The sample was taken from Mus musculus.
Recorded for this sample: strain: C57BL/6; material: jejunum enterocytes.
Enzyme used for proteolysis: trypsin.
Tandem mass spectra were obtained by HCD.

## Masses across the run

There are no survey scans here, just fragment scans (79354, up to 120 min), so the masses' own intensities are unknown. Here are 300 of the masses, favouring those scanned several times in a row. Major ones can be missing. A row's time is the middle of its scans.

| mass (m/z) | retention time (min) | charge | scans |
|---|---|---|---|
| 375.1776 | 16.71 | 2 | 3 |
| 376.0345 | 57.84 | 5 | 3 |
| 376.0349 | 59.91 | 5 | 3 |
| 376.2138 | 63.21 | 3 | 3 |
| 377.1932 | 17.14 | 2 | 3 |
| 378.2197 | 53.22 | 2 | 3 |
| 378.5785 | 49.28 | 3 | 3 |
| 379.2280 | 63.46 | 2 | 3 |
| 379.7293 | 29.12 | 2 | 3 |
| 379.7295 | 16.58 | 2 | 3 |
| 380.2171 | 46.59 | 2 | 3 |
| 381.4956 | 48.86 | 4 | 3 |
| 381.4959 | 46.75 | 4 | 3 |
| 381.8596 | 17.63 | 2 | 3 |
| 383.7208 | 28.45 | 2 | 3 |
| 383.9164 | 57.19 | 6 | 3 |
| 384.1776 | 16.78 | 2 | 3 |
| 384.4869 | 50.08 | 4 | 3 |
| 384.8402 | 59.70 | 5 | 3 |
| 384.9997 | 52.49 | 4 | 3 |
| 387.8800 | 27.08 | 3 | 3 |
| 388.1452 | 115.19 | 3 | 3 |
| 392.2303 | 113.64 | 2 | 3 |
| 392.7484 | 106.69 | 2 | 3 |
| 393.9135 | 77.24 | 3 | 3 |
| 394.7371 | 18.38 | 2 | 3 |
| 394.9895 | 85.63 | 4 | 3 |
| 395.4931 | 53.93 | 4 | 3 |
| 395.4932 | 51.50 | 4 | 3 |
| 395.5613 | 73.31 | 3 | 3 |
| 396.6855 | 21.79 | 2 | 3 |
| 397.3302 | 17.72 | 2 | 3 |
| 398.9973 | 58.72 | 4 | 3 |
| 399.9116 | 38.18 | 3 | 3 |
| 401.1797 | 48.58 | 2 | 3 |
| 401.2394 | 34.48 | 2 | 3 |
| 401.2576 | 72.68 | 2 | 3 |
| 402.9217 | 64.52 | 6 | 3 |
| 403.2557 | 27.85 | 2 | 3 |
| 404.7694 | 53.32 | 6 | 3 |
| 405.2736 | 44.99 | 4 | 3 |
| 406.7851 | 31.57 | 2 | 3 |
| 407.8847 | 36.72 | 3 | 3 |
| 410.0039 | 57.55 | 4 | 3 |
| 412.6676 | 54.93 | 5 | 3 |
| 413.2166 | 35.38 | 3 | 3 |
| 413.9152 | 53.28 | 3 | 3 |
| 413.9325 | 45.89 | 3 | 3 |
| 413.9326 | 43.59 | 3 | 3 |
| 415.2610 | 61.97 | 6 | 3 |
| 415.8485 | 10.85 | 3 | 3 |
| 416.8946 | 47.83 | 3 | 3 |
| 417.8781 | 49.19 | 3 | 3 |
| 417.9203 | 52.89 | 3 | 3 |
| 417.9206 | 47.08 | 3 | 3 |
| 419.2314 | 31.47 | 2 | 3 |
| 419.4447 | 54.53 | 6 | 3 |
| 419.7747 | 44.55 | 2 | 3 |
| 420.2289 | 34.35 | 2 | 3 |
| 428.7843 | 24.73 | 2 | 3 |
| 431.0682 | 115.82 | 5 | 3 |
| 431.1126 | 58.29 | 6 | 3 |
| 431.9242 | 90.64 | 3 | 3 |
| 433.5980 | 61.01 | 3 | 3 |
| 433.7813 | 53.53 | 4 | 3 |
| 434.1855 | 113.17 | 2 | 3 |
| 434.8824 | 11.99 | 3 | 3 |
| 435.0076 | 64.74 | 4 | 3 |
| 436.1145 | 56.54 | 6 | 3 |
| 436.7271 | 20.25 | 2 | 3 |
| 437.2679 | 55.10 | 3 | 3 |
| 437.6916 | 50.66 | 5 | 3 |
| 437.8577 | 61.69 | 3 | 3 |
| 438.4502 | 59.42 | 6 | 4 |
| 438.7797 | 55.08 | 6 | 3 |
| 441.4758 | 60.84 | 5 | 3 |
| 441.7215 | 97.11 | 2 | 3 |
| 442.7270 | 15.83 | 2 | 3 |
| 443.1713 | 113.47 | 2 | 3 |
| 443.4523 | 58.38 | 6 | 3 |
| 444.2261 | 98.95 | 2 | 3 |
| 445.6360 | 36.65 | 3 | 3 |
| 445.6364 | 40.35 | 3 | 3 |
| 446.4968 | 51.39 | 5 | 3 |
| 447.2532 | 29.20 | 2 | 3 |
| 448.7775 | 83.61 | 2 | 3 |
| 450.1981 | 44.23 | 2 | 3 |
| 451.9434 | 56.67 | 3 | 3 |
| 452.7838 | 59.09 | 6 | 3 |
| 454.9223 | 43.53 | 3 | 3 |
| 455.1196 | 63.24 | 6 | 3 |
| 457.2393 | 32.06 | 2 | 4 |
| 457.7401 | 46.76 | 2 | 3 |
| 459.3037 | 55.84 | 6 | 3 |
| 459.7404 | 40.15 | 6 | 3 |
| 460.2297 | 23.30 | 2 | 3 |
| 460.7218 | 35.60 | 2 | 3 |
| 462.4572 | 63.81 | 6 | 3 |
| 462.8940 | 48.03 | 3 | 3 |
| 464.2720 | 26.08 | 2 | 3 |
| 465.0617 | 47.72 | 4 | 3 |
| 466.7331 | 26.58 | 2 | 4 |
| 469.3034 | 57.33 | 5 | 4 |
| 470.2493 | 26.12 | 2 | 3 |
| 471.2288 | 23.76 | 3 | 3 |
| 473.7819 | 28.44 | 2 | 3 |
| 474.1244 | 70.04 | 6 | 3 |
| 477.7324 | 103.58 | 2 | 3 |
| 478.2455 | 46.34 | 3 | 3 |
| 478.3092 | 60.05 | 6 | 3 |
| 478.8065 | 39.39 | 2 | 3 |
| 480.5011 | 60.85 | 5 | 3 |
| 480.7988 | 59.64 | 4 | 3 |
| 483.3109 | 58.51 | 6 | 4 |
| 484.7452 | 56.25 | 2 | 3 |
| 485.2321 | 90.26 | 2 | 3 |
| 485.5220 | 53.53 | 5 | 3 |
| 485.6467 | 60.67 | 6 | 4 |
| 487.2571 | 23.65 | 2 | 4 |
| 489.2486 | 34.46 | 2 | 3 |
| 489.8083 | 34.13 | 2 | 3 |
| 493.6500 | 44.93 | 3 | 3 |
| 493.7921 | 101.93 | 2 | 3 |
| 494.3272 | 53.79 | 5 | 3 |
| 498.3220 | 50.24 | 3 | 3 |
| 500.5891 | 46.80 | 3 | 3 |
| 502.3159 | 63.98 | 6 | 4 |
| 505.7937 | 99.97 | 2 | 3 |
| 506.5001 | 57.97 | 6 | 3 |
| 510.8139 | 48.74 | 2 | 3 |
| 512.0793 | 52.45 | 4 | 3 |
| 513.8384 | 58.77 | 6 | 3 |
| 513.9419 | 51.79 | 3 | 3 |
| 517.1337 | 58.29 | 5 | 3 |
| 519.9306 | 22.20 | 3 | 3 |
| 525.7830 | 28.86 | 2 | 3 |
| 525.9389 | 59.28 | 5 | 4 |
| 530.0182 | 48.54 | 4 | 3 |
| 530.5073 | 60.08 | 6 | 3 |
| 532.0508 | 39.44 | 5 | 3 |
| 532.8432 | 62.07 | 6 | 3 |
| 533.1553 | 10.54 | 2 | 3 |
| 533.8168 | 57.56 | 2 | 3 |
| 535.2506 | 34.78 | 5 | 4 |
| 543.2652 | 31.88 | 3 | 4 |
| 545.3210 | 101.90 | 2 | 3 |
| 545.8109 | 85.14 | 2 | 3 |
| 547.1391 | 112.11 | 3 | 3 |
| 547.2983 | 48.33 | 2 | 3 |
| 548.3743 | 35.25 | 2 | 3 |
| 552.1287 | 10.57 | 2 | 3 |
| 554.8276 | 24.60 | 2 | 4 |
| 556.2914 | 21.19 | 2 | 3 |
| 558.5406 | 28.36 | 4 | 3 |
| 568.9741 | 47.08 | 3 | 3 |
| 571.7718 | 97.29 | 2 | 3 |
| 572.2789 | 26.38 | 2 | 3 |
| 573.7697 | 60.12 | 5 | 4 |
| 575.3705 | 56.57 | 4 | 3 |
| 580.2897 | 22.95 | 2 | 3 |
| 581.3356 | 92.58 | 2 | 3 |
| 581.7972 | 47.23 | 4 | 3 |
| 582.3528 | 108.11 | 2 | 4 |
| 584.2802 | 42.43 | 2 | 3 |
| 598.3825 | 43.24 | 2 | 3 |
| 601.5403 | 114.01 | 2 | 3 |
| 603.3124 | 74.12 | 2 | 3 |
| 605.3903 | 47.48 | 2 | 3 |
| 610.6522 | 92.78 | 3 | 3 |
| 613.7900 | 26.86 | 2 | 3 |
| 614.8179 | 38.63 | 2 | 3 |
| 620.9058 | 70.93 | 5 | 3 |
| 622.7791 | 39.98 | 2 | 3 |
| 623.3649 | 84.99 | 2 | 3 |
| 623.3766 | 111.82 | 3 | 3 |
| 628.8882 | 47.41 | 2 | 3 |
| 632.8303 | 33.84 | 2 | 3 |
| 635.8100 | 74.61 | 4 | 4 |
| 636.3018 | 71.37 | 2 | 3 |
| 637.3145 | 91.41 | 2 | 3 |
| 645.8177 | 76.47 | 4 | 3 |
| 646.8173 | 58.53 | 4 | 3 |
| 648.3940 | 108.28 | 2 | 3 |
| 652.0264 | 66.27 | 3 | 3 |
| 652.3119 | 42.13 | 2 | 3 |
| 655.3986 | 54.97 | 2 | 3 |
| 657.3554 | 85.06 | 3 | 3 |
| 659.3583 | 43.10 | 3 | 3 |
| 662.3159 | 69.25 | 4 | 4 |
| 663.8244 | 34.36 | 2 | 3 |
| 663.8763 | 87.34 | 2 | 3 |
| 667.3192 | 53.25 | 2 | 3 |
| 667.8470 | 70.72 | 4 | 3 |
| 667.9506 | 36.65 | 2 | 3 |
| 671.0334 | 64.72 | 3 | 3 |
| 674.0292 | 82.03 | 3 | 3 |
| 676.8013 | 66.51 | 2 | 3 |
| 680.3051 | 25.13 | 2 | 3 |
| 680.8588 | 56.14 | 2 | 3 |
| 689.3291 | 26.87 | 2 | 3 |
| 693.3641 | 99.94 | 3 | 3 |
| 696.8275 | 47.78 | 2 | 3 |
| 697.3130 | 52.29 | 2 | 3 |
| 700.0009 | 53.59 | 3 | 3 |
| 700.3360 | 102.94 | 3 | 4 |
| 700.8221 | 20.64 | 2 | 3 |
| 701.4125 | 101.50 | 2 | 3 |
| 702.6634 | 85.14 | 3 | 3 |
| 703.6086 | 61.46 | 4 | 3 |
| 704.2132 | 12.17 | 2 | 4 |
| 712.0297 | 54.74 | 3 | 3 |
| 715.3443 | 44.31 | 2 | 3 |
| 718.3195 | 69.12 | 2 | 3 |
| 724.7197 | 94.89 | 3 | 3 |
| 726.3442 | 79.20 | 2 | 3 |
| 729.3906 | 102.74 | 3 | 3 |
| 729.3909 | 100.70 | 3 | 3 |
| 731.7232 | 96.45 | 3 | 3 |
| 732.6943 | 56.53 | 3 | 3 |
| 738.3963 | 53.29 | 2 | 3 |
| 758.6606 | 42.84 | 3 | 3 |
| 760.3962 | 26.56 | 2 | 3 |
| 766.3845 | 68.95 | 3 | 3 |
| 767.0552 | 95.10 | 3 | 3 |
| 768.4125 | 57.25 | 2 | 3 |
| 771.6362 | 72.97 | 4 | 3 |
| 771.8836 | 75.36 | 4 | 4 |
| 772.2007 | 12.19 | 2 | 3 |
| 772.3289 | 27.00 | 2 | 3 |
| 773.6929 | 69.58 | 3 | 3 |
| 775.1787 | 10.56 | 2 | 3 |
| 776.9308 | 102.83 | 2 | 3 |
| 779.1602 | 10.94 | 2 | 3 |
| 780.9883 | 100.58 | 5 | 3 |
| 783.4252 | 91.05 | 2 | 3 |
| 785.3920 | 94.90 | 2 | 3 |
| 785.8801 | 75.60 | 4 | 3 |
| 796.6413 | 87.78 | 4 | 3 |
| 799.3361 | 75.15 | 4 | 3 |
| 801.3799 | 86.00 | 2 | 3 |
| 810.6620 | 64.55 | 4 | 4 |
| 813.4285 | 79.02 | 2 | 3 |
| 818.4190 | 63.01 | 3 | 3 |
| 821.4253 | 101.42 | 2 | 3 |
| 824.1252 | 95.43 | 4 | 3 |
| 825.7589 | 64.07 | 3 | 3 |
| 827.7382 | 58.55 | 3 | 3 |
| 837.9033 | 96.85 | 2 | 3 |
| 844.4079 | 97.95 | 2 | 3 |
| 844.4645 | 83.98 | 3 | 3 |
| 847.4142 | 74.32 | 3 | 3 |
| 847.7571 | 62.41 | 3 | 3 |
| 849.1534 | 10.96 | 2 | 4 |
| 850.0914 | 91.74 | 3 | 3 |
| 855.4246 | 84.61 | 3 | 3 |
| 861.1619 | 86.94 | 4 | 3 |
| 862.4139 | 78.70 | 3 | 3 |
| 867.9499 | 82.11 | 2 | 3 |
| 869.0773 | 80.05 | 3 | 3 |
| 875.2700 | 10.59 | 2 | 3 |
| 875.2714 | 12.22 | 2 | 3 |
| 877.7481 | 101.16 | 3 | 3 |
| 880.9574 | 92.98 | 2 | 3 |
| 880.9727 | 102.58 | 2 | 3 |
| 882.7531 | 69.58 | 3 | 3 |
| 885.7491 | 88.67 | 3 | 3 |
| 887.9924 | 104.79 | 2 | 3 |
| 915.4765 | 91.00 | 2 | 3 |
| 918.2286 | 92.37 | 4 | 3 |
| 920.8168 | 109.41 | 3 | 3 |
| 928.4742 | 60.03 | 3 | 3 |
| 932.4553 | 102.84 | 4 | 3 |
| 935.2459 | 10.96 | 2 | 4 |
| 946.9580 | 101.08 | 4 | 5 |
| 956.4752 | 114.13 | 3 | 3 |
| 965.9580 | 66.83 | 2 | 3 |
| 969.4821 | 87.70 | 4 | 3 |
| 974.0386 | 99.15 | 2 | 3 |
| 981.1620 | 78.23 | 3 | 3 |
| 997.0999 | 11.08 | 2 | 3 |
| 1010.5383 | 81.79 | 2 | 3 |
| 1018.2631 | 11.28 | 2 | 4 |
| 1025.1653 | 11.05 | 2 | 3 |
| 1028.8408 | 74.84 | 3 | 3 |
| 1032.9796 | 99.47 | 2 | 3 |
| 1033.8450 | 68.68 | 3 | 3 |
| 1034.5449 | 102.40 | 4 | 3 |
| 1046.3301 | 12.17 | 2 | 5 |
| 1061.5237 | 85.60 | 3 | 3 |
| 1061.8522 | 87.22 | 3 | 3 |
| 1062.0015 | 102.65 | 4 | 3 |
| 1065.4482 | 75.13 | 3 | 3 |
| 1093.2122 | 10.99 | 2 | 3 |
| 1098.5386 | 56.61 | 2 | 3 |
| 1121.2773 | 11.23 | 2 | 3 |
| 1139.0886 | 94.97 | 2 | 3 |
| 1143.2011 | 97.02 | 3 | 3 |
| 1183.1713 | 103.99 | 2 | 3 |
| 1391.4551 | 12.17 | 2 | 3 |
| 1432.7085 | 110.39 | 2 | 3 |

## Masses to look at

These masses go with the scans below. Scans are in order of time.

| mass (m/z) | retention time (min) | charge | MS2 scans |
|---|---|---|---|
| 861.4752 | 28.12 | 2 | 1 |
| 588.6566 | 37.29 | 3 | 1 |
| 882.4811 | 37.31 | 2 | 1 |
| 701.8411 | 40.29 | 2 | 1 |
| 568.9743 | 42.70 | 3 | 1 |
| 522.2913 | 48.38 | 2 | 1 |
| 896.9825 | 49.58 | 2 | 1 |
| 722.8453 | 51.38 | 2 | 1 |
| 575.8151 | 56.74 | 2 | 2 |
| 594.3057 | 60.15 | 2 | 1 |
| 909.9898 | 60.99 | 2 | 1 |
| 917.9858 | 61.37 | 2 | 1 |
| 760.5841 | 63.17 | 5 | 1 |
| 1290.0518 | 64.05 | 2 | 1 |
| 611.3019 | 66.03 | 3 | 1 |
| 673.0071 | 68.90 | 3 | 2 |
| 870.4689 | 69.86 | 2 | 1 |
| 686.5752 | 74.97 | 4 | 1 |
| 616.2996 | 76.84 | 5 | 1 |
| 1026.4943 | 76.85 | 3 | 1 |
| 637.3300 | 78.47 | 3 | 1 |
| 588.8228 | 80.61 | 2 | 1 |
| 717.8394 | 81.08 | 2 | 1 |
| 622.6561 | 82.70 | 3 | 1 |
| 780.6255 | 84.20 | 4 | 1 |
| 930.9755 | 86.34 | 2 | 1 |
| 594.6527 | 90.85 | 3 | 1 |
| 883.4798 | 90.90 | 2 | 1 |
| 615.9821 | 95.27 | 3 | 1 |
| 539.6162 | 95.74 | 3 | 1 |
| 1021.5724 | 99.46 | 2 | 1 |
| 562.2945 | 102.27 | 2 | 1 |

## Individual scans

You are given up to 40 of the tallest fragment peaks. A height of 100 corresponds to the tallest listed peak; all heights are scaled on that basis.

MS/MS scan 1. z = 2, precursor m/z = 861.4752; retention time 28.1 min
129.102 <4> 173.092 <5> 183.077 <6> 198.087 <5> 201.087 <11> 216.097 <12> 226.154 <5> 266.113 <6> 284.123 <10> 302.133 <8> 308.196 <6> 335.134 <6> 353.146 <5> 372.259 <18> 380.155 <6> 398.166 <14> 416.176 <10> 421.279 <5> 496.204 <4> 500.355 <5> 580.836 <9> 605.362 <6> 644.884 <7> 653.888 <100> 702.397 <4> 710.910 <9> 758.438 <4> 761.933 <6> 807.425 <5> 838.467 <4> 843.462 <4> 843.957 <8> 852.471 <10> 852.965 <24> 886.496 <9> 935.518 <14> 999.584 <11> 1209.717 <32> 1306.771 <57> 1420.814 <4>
Rank 1: EATNPPIIQEEKPKK, near certain
Annotated peaks: y(3) 372.259 | y(4) 500.355 | y(6) 758.438 | y(7) 886.496 | y(8) 999.584 | y(10) 1209.717 | y(10)^2 605.362 | y(11) 1306.771 | y(11)^2 653.888 | y(12) 1420.814 | y(12)^2 710.910 | b(2) 201.087 | b(3) 302.133 | b(4) 416.176 | y(1)-18 129.102 | y(11)-18^2 644.884 | y(12)-17^2 702.397 | b(2)-18 183.077 | b(3)-18 284.123 | b(4)-18 398.166 | b(5)-17 496.204 | a(2) 173.092 | prec-18^2 852.471 | prec-17^2 852.965 | int. TN-18 198.087 | int. TN 216.097 | int. KP 226.154 | int. PPI 308.196 | int. PPII 421.279

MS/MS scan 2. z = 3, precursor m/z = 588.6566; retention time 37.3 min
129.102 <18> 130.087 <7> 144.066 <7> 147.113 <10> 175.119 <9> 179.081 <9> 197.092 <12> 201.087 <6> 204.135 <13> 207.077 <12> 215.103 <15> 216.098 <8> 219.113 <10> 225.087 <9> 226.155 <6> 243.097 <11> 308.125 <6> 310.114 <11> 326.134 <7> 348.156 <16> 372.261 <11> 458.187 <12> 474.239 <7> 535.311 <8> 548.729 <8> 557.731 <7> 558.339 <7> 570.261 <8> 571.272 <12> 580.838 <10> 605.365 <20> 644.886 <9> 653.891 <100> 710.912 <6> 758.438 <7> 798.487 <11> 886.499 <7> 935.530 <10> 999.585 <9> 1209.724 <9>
Relative to scan 1, this peptide measures about 42.01 Da heavier. Shared peaks include scan 1's y(3), y(6), y(7), y(8), y(10), y(10)^2, y(11)^2 and y(12)^2. Shifted by that mass: scan 1's b(2) to 243.097, b(4) to 458.187.
Rank 1: (ac)-EATNPPIIQEEKPKK, likely
Annotated peaks: y(1) 147.113 | y(3) 372.261 | y(6) 758.438 | y(7) 886.499 | y(8) 999.585 | y(10) 1209.724 | y(10)^2 605.365 | y(11)^2 653.891 | y(12)^2 710.912 | b(2) 243.097 | b(4) 458.187 | y(1)-18 129.102 | y(1)-17 130.087 | y(11)-18^2 644.886 | b(2)-18 225.087 | b(3)-18 326.134 | a(1) 144.066 | a(2) 215.103 | int. TN 216.098 | int. KP 226.155

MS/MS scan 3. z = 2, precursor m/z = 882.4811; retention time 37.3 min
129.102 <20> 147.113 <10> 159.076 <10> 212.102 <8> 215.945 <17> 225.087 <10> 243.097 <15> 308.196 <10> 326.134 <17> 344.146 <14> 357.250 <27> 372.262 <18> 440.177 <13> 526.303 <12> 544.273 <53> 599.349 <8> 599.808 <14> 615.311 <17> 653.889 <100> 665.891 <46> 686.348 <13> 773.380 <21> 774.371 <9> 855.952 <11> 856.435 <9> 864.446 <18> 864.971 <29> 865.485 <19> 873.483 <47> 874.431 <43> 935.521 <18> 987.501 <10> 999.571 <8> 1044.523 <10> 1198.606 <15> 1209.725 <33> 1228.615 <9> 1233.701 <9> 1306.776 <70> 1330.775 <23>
Against scan 1, the neutral mass is about 42.01 Da heavier. Shared peaks include scan 1's y(3), y(8), y(10), y(11) and y(11)^2. Shifted by that mass: scan 1's b(2) to 243.097, b(3) to 344.146.
Rank 1: (ac)-EATNPPIIQEEKPKK, toss-up
Annotated peaks: y(1) 147.113 | y(3) 372.262 | y(8) 999.571 | y(10) 1209.725 | y(11) 1306.776 | y(11)^2 653.889 | b(2) 243.097 | b(3) 344.146 | y(1)-18 129.102 | b(2)-18 225.087 | b(3)-18 326.134 | b(4)-18 440.177 | prec-18^2 873.483 | int. NP 212.102 | int. PPI 308.196

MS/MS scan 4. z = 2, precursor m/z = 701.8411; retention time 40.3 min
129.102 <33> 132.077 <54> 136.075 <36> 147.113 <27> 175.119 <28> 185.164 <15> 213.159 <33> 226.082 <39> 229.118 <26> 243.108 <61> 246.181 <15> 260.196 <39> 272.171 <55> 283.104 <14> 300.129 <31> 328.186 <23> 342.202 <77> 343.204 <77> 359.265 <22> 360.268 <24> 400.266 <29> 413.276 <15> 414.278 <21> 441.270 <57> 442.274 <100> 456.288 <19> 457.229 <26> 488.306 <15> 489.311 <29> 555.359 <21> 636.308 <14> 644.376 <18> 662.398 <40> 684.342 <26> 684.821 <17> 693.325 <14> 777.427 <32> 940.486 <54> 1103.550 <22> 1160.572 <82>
Rank 1: NQGYYDYVKPR, near certain
Annotated peaks: y(1) 175.119 | y(2) 272.171 | y(3) 400.266 | y(5) 662.398 | y(6) 777.427 | y(7) 940.486 | y(8) 1103.550 | y(9) 1160.572 | b(2) 243.108 | b(3) 300.129 | y(10)-17^2 636.308 | b(2)-17 226.082 | b(3)-17 283.104 | prec-17^2 693.325 | imm. Y 136.075

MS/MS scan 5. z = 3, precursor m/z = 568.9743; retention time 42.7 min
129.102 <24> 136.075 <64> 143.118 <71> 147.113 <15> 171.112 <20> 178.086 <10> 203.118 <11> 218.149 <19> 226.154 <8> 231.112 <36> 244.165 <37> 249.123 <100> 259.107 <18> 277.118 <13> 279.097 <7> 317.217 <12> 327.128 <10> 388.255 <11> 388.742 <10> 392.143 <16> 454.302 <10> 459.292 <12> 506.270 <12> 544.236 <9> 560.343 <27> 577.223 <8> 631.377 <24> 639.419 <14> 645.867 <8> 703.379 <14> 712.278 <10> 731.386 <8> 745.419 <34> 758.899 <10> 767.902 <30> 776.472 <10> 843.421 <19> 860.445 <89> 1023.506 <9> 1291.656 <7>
Rank 1: GIEDKEAWHGKPLPK, near certain
Annotated peaks: y(1) 147.113 | y(2) 244.165 | y(4) 454.302 | y(6) 639.419 | y(7) 776.472 | y(7)^2 388.742 | y(11)^2 645.867 | y(12)^2 703.379 | y(13)^2 767.902 | b(2) 171.112 | y(1)-18 129.102 | y(2)-18 226.154 | y(13)-18^2 758.899 | a(2) 143.118

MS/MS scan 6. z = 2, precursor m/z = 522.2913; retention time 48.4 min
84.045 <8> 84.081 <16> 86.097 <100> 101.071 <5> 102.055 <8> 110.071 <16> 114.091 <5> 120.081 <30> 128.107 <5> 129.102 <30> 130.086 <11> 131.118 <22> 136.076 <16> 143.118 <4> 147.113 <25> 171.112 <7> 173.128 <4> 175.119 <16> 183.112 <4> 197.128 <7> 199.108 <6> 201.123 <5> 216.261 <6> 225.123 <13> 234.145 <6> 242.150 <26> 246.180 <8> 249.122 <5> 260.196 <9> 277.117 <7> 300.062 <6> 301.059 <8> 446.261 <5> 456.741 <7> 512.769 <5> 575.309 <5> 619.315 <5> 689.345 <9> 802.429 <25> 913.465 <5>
Rank 1: LQLNEGELK, near certain
Annotated peaks: y(1) 147.113 | y(2) 260.196 | y(4) 446.261 | y(6) 689.345 | y(7) 802.429 | b(2) 242.150 | y(1)-18 129.102 | y(1)-17 130.086 | y(8)-17 913.465 | y(8)-18^2 456.741 | b(2)-17 225.123 | imm. E-18 84.045 | imm. K-17 84.081 | imm. L/I 86.097 | imm. Q 101.071 | imm. E 102.055

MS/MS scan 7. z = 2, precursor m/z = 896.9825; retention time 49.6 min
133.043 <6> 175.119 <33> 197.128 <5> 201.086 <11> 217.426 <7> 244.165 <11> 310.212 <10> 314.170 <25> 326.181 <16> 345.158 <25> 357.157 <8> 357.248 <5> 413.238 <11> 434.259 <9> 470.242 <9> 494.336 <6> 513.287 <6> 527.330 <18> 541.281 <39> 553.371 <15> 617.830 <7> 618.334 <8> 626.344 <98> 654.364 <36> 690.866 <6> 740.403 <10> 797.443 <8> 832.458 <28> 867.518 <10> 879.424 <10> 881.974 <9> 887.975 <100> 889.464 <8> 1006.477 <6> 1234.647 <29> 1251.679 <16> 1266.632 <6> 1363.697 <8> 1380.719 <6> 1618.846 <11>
Rank 1: EALVEPASESPRPALAR, near certain
Annotated peaks: y(1) 175.119 | y(5) 527.330 | y(8) 867.518 | y(8)^2 434.259 | y(12) 1251.679 | y(12)^2 626.344 | y(13) 1380.719 | y(13)^2 690.866 | y(14)^2 740.403 | y(16)^2 832.458 | b(2) 201.086 | b(3) 314.170 | b(4) 413.238 | b(12) 1266.632 | b(13) 1363.697 | b(16) 1618.846 | y(12)-17 1234.647 | y(12)-17^2 617.830 | prec-18^2 887.975 | y(12)-17^2 iso1 618.334

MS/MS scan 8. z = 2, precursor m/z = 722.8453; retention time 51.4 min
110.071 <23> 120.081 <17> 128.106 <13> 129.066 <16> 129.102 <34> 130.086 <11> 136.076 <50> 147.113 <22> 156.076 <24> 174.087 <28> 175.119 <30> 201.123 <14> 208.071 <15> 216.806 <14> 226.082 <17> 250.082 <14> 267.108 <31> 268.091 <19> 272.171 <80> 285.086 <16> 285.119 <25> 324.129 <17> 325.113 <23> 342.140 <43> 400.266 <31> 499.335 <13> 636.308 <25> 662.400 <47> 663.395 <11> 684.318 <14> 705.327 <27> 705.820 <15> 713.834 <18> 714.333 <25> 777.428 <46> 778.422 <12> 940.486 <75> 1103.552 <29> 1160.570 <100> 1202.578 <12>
Relative to scan 4, this peptide measures about 42.01 Da heavier. The peaks in common include that scan's y(1), y(2), y(3), y(5), y(6), y(7), y(8) and y(9). Moved by the same mass: that scan's b(2) to 285.119, b(3) to 342.140.
Rank 1: (ac)-NQGYYDYVKPR, likely
Annotated peaks: y(1) 175.119 | y(2) 272.171 | y(3) 400.266 | y(4) 499.335 | y(5) 662.400 | y(6) 777.428 | y(7) 940.486 | y(8) 1103.552 | y(9) 1160.570 | b(2) 285.119 | b(3) 342.140 | y(10)-17^2 636.308 | b(2)-18 267.108 | b(2)-17 268.091 | b(3)-18 324.129 | b(3)-17 325.113 | a(1) 129.066 | prec-18^2 713.834 | prec-17^2 714.333 | imm. Y 136.076

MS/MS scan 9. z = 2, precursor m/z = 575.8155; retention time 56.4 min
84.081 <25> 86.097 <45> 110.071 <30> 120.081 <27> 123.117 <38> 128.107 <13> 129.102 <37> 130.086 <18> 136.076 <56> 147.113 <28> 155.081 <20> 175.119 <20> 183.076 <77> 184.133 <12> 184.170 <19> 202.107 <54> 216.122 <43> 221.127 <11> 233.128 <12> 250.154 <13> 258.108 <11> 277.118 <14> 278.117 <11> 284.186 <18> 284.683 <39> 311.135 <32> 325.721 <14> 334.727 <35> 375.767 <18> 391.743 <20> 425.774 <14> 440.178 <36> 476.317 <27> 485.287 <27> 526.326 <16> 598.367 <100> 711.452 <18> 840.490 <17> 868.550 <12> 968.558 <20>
Rank 1: FYELVNPLR, near certain
Annotated peaks: y(1) 175.119 | y(4)^2 250.154 | y(5) 598.367 | y(6) 711.452 | y(7) 840.490 | b(2) 311.135 | b(3) 440.178 | imm. L/I 86.097 | imm. F 120.081 | imm. Y 136.076

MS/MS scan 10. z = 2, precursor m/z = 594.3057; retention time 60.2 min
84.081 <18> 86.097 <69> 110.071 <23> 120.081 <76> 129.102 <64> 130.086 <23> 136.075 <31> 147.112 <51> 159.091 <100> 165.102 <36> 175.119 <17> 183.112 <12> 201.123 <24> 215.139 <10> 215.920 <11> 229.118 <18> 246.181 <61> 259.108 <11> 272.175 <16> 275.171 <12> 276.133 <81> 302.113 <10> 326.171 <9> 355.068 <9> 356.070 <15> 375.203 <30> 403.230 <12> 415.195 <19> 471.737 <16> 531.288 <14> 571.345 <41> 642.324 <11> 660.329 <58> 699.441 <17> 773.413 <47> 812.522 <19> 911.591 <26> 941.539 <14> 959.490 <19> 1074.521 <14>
Rank 1: LDWLEQQGAK, near certain
Annotated peaks: y(1) 147.112 | y(3) 275.171 | y(4) 403.230 | y(5) 531.288 | y(6) 660.329 | y(7) 773.413 | y(8) 959.490 | y(9) 1074.521 | b(2) 229.118 | b(3) 415.195 | y(1)-18 129.102 | y(1)-17 130.086 | y(6)-18 642.324 | y(8)-17^2 471.737 | a(2) 201.123 | int. DW 302.113 | imm. K-17 84.081 | imm. L/I 86.097 | imm. W 159.091
Looks chimeric with: FQVLKPLDVK [z=2] - y(2) 246.181 | b(2) 276.133 | b(3) 375.203 | y(5) 571.345 | y(6) 699.441 | y(7) 812.522 | y(8) 911.591 | b(8) 941.539

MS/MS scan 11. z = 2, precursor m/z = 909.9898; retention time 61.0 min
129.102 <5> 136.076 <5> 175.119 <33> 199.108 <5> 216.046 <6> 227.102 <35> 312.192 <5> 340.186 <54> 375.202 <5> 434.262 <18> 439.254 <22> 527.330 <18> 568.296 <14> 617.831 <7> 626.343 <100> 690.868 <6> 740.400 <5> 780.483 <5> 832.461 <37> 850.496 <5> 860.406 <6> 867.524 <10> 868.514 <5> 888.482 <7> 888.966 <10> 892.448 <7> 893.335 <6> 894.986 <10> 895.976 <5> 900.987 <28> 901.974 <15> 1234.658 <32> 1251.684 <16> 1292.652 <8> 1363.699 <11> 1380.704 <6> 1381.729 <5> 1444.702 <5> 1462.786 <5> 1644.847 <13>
Compared with scan 7, the neutral mass is about 26.01 Da heavier. Shared peaks include that scan's y(5), y(8), y(8)^2, y(12), y(12)^2, y(13)^2, y(14)^2 and y(16)^2. Shifted by that mass: that scan's b(2) to 227.102, b(3) to 340.186, b(4) to 439.254, b(12) to 1292.652, b(16) to 1644.847.
Rank 1: (+26)-EALVEPASESPRPALAR, very likely
Annotated peaks: y(1) 175.119 | y(5) 527.330 | y(7) 780.483 | y(8) 867.524 | y(8)^2 434.262 | y(12) 1251.684 | y(12)^2 626.343 | y(13)^2 690.868 | y(14)^2 740.400 | y(16)^2 832.461 | b(2) 227.102 | b(3) 340.186 | b(4) 439.254 | b(5) 568.296 | b(12) 1292.652 | b(16) 1644.847 | y(8)-17 850.496 | y(12)-17 1234.658 | y(12)-17^2 617.831 | y(13)-17 1363.699 | a(2) 199.108 | a(3) 312.192 | prec-18^2 900.987

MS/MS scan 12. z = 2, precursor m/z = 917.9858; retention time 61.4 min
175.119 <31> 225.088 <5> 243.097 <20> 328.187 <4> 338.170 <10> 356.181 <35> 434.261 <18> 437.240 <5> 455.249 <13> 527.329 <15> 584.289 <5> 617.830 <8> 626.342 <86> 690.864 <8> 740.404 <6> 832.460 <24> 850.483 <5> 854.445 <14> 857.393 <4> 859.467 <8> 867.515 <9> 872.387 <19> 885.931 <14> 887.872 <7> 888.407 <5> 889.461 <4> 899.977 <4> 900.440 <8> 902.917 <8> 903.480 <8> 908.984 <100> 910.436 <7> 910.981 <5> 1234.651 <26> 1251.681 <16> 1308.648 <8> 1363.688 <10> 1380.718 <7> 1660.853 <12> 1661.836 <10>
Against scan 7, the neutral mass is about 42.01 Da heavier. Shared peaks include that scan's y(8), y(8)^2, y(12), y(12)^2, y(13), y(13)^2, y(14)^2 and y(16)^2. Moved by the same mass: that scan's b(2) to 243.097, b(3) to 356.181, b(4) to 455.249, b(12) to 1308.648, b(16) to 1660.853.
Rank 1: (ac)-EALVEPASESPRPALAR, likely
Annotated peaks: y(1) 175.119 | y(5) 527.329 | y(8) 867.515 | y(8)^2 434.261 | y(12) 1251.681 | y(12)^2 626.342 | y(13) 1380.718 | y(13)^2 690.864 | y(14)^2 740.404 | y(16)^2 832.460 | b(2) 243.097 | b(3) 356.181 | b(4) 455.249 | b(5) 584.289 | b(12) 1308.648 | b(16) 1660.853 | y(8)-17 850.483 | y(12)-17 1234.651 | y(12)-17^2 617.830 | y(13)-17 1363.688 | b(2)-18 225.088 | b(3)-18 338.170 | b(4)-18 437.240 | a(3) 328.187 | prec-18^2 908.984

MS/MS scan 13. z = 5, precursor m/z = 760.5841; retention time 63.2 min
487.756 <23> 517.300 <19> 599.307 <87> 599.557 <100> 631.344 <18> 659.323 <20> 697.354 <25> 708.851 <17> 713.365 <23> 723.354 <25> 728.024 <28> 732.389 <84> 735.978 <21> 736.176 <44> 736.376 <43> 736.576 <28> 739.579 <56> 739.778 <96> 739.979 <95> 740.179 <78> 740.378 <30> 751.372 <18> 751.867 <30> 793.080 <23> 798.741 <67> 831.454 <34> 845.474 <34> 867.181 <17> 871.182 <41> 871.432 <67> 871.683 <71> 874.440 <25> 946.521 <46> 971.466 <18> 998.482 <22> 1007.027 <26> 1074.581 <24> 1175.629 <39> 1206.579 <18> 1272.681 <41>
Rank 1: unassigned

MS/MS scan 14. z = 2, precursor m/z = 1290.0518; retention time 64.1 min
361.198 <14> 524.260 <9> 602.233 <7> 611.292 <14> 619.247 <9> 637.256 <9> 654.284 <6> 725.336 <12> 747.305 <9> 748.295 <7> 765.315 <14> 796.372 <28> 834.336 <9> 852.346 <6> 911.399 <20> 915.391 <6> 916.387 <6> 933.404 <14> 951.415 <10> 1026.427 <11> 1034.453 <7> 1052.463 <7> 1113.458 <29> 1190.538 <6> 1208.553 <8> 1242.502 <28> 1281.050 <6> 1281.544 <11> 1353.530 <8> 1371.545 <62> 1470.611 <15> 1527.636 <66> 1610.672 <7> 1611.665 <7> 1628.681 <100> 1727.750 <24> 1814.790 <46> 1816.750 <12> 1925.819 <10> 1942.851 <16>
Rank 1: YGSGSGQQSVTGVEESDDANSYWR, near certain
Annotated peaks: y(2) 361.198 | y(3) 524.260 | y(4) 611.292 | y(5) 725.336 | y(6) 796.372 | y(7) 911.399 | y(8) 1026.427 | y(9) 1113.458 | y(10) 1242.502 | y(11) 1371.545 | y(12) 1470.611 | y(13) 1527.636 | y(14) 1628.681 | y(15) 1727.750 | y(16) 1814.790 | y(17) 1942.851 | b(7) 637.256 | b(8) 765.315 | b(9) 852.346 | b(10) 951.415 | b(11) 1052.463 | b(13) 1208.553 | y(11)-18 1353.530 | y(14)-18 1610.672 | y(14)-17 1611.665 | y(17)-17 1925.819 | b(7)-18 619.247 | b(8)-18 747.305 | b(8)-17 748.295 | b(9)-18 834.336 | b(10)-18 933.404 | b(11)-18 1034.453 | b(13)-18 1190.538 | prec-18^2 1281.050 | prec-17^2 1281.544

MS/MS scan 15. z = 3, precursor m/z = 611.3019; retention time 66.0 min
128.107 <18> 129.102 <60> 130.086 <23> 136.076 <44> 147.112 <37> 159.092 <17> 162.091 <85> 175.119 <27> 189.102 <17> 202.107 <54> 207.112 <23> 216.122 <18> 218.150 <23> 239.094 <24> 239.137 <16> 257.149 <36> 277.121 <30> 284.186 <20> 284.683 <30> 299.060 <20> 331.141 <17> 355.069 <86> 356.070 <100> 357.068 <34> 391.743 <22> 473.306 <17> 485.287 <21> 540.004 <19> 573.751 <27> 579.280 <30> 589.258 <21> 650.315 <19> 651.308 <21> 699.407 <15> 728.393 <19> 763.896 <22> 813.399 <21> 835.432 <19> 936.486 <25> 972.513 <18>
Rank 1: (ac)-FQEYHIQQNEALAAK, toss-up
Annotated peaks: y(1) 147.112 | y(2) 218.150 | y(5) 473.306 | y(9) 972.513 | y(1)-18 129.102 | y(1)-17 130.086 | y(14)-17^2 813.399 | a(1) 162.091 | imm. Y 136.076

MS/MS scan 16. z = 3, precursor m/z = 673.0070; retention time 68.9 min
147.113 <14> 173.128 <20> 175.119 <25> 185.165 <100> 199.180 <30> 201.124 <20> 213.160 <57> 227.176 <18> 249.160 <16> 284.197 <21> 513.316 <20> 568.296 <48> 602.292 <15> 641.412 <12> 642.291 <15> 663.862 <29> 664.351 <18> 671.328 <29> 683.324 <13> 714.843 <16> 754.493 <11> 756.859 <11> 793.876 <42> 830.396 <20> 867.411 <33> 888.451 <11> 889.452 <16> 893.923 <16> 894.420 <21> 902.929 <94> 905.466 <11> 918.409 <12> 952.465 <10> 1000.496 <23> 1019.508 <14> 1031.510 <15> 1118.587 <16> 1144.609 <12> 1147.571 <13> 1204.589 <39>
Rank 1: LVAFGTSHGFGLFDHQQR, near certain
Annotated peaks: y(1) 175.119 | y(4) 568.296 | y(5) 683.324 | y(6) 830.396 | y(8) 1000.496 | y(9) 1147.571 | y(10) 1204.589 | y(11)^2 671.328 | y(12)^2 714.843 | y(15)^2 867.411 | y(16)^2 902.929 | y(16)^3 602.292 | y(17)^2 952.465 | b(2) 213.160 | b(3) 284.197 | y(13)-17^2 756.859 | y(16)-18^2 893.923 | y(16)-17^2 894.420 | a(2) 185.165

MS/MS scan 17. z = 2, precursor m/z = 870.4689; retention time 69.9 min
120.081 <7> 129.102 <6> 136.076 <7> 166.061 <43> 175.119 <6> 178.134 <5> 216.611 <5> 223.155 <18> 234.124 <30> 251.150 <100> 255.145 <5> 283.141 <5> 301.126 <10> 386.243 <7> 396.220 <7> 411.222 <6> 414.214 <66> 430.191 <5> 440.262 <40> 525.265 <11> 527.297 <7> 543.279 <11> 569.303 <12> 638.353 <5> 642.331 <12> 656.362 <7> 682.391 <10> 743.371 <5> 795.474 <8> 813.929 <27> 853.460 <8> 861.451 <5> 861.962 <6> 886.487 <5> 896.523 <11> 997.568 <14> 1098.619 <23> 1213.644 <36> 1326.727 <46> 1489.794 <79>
Rank 1: IHYLDTTTLIEPAPR, near certain
Annotated peaks: y(1) 175.119 | y(4) 440.262 | y(5) 569.303 | y(6) 682.391 | y(7) 795.474 | y(8) 896.523 | y(9) 997.568 | y(10) 1098.619 | y(11) 1213.644 | y(12) 1326.727 | y(13) 1489.794 | y(14)^2 813.929 | b(2) 251.150 | b(3) 414.214 | b(4) 527.297 | b(5) 642.331 | b(6) 743.371 | y(2)-17 255.145 | a(2) 223.155 | prec-17^2 861.962 | int. IEPA 411.222 | imm. Y 136.076

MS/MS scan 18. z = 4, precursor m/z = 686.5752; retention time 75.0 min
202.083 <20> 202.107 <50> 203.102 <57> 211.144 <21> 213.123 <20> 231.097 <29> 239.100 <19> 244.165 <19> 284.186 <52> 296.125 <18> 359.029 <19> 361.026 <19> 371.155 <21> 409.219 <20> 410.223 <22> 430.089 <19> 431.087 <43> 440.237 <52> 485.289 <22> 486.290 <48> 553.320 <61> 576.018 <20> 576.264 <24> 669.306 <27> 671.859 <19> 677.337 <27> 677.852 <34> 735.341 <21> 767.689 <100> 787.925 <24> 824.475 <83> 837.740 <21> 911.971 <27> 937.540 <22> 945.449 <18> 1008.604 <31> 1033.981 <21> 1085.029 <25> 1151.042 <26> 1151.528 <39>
Rank 1: no peptide assigned

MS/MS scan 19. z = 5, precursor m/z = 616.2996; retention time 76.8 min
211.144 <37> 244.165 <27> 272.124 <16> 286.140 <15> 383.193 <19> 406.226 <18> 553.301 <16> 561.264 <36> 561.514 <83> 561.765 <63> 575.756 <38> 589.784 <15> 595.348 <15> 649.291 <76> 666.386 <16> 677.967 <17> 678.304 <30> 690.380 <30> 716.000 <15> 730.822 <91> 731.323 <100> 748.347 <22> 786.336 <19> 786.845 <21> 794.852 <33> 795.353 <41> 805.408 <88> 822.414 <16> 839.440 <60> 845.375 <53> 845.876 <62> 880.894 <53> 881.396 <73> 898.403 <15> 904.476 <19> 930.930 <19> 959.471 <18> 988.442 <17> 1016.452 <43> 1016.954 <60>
Rank 1: RLDHYEKPELSLGSYEYVATLDYC(cam)R, toss-up
Annotated peaks: y(7) 898.403 | b(16)^2 959.471 | b(21)^3 822.414 | y(7)-17 881.396

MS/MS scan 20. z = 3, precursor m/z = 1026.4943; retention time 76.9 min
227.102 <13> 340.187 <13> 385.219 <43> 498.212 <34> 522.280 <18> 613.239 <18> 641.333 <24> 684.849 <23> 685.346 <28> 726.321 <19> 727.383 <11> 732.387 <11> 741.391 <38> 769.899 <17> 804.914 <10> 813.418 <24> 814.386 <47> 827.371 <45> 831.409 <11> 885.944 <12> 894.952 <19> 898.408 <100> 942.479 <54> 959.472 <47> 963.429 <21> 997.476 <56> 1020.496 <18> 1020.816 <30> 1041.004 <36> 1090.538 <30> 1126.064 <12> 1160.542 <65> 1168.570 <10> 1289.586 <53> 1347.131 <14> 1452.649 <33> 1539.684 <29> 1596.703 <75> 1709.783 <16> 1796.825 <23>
Rank 1: RLDHYEKPELSLGSYEYVATLDYC(cam)R, near certain
Annotated peaks: y(3) 498.212 | y(4) 613.239 | y(5) 726.321 | y(6) 827.371 | y(7) 898.408 | y(8) 997.476 | y(9) 1160.542 | y(10) 1289.586 | y(11) 1452.649 | y(12) 1539.684 | y(13) 1596.703 | y(14) 1709.783 | y(15) 1796.825 | y(22)^2 1347.131 | b(3) 385.219 | b(4) 522.280 | b(5) 685.346 | b(6) 814.386 | b(7) 942.479 | b(9) 1168.570 | b(10)^2 641.333 | b(11)^2 684.849 | b(12)^2 741.391 | b(13)^2 769.899 | b(14)^2 813.418 | b(15)^2 894.952 | b(16)^2 959.472 | b(17)^2 1041.004 | b(18)^2 1090.538 | b(19)^2 1126.064 | b(12)-18^2 732.387 | b(15)-18^2 885.944 | prec-18^3 1020.496 | prec-17^3 1020.816 | int. PE 227.102 | int. PEL 340.187

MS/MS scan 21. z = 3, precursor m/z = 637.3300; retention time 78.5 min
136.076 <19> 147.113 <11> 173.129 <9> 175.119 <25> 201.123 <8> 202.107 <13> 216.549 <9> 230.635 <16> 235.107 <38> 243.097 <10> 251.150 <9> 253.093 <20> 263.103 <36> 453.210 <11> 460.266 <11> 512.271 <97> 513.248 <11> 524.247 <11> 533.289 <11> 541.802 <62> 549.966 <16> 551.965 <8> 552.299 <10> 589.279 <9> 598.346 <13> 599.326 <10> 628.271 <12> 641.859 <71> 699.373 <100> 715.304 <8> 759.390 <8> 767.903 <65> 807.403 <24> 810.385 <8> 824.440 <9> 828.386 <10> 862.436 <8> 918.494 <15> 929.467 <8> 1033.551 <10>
Rank 1: DFIHDSLPPVLTDRER, near certain
Annotated peaks: y(1) 175.119 | y(3) 460.266 | y(3)^2 230.635 | y(9)^2 541.802 | y(10)^2 598.346 | y(11)^2 641.859 | y(12)^2 699.373 | y(13)^2 767.903 | y(13)^3 512.271 | y(14)^2 824.440 | y(14)^3 549.966 | b(2) 263.103 | b(4) 513.248 | b(5) 628.271 | b(6) 715.304 | b(7) 828.386 | y(9)-17^2 533.289 | y(13)-17^2 759.390 | b(7)-18 810.385 | a(2) 235.107 | int. SL-28 173.129 | int. SL 201.123 | int. IH 251.150 | int. HD 253.093 | int. IHDS 453.210

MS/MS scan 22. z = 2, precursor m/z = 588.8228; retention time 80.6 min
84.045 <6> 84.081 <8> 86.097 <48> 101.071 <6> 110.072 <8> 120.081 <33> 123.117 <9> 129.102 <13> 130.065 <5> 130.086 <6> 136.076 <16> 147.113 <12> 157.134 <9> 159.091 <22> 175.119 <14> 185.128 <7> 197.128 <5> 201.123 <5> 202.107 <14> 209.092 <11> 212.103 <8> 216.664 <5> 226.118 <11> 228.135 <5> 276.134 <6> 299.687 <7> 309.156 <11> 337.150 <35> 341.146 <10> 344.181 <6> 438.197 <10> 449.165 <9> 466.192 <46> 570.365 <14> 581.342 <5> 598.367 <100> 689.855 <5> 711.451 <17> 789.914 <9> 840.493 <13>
Relative to scan 9, the neutral mass is about 26.01 Da heavier. Recurring here: that scan's y(1), y(5), y(6) and y(7). Moved by the same mass: that scan's b(3) to 466.192.
Rank 1: (+26)-FYELVNPLR, very likely
Annotated peaks: y(1) 175.119 | y(5) 598.367 | y(5)^2 299.687 | y(6) 711.451 | y(7) 840.493 | b(3) 466.192 | y(5)-17 581.342 | a(2) 309.156 | a(3) 438.197 | int. NP 212.103 | imm. E-18 84.045 | imm. L/I 86.097 | imm. F 120.081 | imm. Y 136.076

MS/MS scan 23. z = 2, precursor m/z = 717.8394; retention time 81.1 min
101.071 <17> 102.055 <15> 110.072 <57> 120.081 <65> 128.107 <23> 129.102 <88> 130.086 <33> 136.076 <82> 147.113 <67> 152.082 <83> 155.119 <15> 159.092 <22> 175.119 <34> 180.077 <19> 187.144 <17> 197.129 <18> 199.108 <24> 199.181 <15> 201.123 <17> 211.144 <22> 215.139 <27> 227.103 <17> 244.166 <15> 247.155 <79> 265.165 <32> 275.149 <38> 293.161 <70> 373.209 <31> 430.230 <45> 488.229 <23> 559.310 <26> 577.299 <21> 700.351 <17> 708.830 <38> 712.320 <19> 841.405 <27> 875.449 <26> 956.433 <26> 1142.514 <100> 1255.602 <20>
Rank 1: (ac)-HLWDYTFGPEK, very likely
Annotated peaks: y(1) 147.113 | y(3) 373.209 | y(4) 430.230 | y(5) 577.299 | y(7) 841.405 | y(8) 956.433 | y(9) 1142.514 | y(10) 1255.602 | b(1) 180.077 | b(2) 293.161 | y(1)-18 129.102 | y(1)-17 130.086 | b(2)-18 275.149 | a(1) 152.082 | a(2) 265.165 | prec-18^2 708.830 | int. PE-28 199.108 | int. PE 227.103 | imm. E 102.055 | imm. H 110.072 | imm. F 120.081 | imm. Y 136.076 | imm. W 159.092

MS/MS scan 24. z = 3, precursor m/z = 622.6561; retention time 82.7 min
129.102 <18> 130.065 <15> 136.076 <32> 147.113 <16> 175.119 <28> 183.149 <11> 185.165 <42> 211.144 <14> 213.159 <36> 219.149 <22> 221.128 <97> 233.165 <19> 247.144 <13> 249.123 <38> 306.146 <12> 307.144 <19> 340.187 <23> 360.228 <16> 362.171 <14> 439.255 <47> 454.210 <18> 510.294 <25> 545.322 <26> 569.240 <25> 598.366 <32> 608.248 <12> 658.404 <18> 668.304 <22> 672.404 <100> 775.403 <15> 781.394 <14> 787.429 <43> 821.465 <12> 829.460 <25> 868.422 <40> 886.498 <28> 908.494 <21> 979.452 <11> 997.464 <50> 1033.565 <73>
Rank 1: GAQSQTVSAQSYIWALR, very likely
Annotated peaks: y(1) 175.119 | y(4) 545.322 | y(5) 658.404 | y(6) 821.465 | y(7) 908.494 | b(5)-18 454.210 | imm. Y 136.076
Looks chimeric with: TFESLVDFC(cam)K [z=2] - y(1) 147.113 | b(2) 249.123 | y(2) 307.144 | y(4) 569.240 | y(5) 668.304 | y(6) 781.394 | y(7) 868.422 | y(8) 997.464

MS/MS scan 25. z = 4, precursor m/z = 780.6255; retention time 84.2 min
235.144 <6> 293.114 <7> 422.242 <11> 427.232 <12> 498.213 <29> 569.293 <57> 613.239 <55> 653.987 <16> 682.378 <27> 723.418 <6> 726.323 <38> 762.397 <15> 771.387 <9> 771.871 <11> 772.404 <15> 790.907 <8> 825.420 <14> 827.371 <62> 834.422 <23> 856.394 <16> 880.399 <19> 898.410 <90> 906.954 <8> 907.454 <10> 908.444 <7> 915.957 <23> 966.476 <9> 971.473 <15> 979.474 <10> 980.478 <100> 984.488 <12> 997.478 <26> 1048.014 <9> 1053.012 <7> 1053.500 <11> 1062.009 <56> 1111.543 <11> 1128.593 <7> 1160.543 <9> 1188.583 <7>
Rank 1: (ac)-RLDHYEKPELSLGSYEYVATLDYC(cam)R, long shot
Annotated peaks: y(3) 498.213 | y(4) 613.239 | y(5) 726.323 | y(6) 827.371 | y(7) 898.410 | y(8) 997.478 | y(9) 1160.543 | b(3) 427.232 | b(6) 856.394 | b(7) 984.488 | b(12)^2 762.397 | b(13)^2 790.907 | b(14)^2 834.422 | b(15)^2 915.957 | b(16)^2 980.478 | b(16)^3 653.987 | b(17)^2 1062.009 | b(18)^2 1111.543 | y(7)-18 880.399 | y(8)-18 979.474 | b(7)-18 966.476 | b(14)-18^2 825.420 | b(15)-18^2 906.954 | b(16)-18^2 971.473 | b(17)-18^2 1053.012 | b(17)-17^2 1053.500 | b(20)-18^2 1188.583 | int. YE 293.114 | b(15)-18^2 iso1 907.454

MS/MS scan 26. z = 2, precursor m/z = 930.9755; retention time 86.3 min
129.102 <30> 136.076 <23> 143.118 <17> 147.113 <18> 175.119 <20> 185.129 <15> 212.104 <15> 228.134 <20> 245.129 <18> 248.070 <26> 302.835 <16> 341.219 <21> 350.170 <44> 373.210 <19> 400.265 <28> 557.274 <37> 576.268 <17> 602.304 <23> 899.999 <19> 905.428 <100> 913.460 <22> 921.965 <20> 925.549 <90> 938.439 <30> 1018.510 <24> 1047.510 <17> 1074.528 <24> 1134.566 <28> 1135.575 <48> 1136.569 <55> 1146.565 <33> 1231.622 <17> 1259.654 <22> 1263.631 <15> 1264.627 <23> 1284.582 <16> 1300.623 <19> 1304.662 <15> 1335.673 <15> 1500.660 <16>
Rank 1: (cam)-LGPNYLQIPVNC(cam)PYR, long shot
Annotated peaks: y(1) 175.119 | y(7) 905.428 | y(8) 1018.510 | y(9) 1146.565 | y(10) 1259.654 | b(2) 228.134 | a(1) 143.118 | prec-18^2 921.965 | imm. Y 136.076

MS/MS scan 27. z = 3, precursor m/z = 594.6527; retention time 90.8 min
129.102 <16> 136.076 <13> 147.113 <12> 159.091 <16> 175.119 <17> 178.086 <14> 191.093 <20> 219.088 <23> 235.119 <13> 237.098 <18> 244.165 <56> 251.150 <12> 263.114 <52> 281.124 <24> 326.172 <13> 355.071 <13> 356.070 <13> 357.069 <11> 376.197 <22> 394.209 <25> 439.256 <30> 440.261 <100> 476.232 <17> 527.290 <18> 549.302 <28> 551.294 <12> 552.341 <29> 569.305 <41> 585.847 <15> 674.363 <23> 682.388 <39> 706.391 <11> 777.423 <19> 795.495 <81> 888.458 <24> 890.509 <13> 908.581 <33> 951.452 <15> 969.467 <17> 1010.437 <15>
Rank 1: unknown

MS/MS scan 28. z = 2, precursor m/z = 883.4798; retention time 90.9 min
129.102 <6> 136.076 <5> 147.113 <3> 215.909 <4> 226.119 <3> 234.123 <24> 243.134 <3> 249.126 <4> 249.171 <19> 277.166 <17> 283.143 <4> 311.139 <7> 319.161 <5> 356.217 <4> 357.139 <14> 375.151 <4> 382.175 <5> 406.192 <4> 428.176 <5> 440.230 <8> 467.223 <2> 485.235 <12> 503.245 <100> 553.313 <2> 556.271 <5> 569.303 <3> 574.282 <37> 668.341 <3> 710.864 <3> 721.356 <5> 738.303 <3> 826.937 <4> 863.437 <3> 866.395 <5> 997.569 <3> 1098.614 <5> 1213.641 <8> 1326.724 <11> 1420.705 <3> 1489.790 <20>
Rank 1: (+26)-IHYLDTTTLIEPAPR, long shot
Annotated peaks: y(5) 569.303 | y(9) 997.569 | y(10) 1098.614 | y(11) 1213.641 | y(12) 1326.724 | y(13) 1489.790 | b(2) 277.166 | b(3) 440.230 | b(4) 553.313 | b(5) 668.341 | a(2) 249.171 | int. LIE 356.217 | imm. Y 136.076

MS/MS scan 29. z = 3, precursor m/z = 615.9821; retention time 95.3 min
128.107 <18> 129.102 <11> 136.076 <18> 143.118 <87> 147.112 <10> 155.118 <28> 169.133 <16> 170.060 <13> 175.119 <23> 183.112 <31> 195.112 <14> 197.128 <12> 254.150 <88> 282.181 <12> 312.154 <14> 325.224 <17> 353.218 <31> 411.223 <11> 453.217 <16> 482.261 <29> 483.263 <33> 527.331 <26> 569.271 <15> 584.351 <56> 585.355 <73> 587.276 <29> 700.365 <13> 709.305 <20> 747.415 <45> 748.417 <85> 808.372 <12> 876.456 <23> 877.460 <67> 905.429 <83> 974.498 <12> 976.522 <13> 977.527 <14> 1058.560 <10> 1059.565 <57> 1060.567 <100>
Rank 1: (ac)-LGPNYLQIPVNC(cam)PYR, long shot
Annotated peaks: y(1) 175.119 | y(5) 709.305 | y(6) 808.372 | y(7) 905.429 | y(7)^2 453.217 | b(5) 587.276 | b(6) 700.365 | b(2)-18 195.112 | b(5)-18 569.271 | a(1) 128.107 | a(3) 282.181 | imm. Y 136.076

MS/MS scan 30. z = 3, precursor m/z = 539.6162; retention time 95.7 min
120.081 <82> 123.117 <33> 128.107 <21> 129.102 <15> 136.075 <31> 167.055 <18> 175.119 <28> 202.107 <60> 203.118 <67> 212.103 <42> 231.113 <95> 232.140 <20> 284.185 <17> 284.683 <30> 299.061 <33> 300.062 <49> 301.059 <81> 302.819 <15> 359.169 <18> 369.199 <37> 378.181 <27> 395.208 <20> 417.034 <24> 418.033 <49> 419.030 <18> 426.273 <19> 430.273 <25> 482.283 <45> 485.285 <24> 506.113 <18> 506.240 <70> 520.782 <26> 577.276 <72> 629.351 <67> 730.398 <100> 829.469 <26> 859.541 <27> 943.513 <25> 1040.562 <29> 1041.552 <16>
Rank 1: (+26)-FGFQAPNVTFLHGR, very likely
Annotated peaks: y(1) 175.119 | y(2) 232.140 | y(3) 369.199 | y(4) 482.283 | y(5) 629.351 | y(6) 730.398 | y(7) 829.469 | y(8) 943.513 | y(9) 1040.562 | y(9)^2 520.782 | b(2) 231.113 | b(3) 378.181 | b(4) 506.240 | b(5) 577.276 | a(2) 203.118 | int. PN 212.103 | imm. F 120.081

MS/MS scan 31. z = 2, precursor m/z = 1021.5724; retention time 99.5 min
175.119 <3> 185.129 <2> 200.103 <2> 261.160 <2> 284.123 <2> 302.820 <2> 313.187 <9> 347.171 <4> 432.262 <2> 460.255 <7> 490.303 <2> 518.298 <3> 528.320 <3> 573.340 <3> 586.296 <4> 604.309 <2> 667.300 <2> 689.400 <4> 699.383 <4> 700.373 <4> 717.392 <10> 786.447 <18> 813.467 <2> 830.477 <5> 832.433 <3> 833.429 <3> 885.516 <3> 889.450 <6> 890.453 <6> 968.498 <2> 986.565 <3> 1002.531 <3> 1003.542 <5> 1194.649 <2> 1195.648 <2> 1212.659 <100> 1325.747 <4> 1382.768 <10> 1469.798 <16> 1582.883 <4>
Rank 1: IAQFLSGIPETVPLSTVNR, near certain
Annotated peaks: y(1) 175.119 | y(6) 689.400 | y(7) 786.447 | y(8) 885.516 | y(9) 986.565 | y(11) 1212.659 | y(12) 1325.747 | y(13) 1382.768 | y(14) 1469.798 | y(15) 1582.883 | b(2) 185.129 | b(3) 313.187 | b(4) 460.255 | b(5) 573.340 | b(7) 717.392 | b(8) 830.477 | y(11)-18 1194.649 | b(7)-18 699.383 | b(7)-17 700.373 | a(4) 432.262 | int. AQ 200.103 | int. FL 261.160 | int. AQF 347.171 | y(11)-18 iso1 1195.648

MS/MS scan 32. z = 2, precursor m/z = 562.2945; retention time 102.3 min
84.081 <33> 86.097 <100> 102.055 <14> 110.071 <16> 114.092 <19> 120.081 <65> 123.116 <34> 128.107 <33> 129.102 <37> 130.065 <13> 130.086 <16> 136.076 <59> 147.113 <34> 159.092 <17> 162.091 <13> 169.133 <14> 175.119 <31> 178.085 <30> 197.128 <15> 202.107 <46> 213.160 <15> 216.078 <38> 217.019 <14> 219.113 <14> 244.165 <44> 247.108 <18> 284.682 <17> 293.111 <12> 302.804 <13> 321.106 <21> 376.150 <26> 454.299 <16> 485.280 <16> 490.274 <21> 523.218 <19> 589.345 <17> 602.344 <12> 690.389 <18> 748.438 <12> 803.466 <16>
Rank 1: (+26)-YGEFFPLPK, very likely
Annotated peaks: y(1) 147.113 | y(2) 244.165 | y(4) 454.299 | y(6) 748.438 | b(2) 247.108 | b(3) 376.150 | b(4) 523.218 | y(1)-18 129.102 | y(1)-17 130.086 | a(1) 162.091 | a(2) 219.113 | imm. K-17 84.081 | imm. L/I 86.097 | imm. E 102.055 | imm. F 120.081 | imm. Y 136.076

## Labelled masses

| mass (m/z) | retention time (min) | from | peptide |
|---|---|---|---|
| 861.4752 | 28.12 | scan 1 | EATNPPIIQEEKPKK |
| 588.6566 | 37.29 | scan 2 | (ac)-EATNPPIIQEEKPKK (uncertain) |
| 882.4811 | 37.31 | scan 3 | (ac)-EATNPPIIQEEKPKK (uncertain) |
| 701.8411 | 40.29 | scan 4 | NQGYYDYVKPR |
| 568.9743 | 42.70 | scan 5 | GIEDKEAWHGKPLPK |
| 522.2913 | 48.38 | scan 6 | LQLNEGELK |
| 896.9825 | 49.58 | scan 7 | EALVEPASESPRPALAR |
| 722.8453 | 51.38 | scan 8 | (ac)-NQGYYDYVKPR (uncertain) |
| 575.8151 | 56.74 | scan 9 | FYELVNPLR |
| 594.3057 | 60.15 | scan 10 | LDWLEQQGAK |
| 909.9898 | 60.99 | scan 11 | (+26)-EALVEPASESPRPALAR |
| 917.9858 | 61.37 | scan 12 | (ac)-EALVEPASESPRPALAR (uncertain) |
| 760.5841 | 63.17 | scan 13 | no label |
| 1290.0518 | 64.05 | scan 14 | YGSGSGQQSVTGVEESDDANSYWR |
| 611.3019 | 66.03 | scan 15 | (ac)-FQEYHIQQNEALAAK (only a guess) |
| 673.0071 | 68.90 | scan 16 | LVAFGTSHGFGLFDHQQR |
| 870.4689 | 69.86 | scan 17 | IHYLDTTTLIEPAPR |
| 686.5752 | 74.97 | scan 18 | no label |
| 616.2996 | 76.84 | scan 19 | RLDHYEKPELSLGSYEYVATLDYC(cam)R (uncertain) |
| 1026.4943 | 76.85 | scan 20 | RLDHYEKPELSLGSYEYVATLDYC(cam)R |
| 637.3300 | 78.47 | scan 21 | DFIHDSLPPVLTDRER |
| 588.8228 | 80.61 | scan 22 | (+26)-FYELVNPLR |
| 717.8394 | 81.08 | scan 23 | (ac)-HLWDYTFGPEK |
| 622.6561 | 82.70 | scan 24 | GAQSQTVSAQSYIWALR |
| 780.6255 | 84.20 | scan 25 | (ac)-RLDHYEKPELSLGSYEYVATLDYC(cam)R (only a guess) |
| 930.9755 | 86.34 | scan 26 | (cam)-LGPNYLQIPVNC(cam)PYR (only a guess) |
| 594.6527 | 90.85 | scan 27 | no label |
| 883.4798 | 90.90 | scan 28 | (+26)-IHYLDTTTLIEPAPR (only a guess) |
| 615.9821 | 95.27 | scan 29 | (ac)-LGPNYLQIPVNC(cam)PYR (only a guess) |
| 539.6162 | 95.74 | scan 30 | (+26)-FGFQAPNVTFLHGR |
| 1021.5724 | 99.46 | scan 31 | IAQFLSGIPETVPLSTVNR |
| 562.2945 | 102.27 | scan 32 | (+26)-YGEFFPLPK |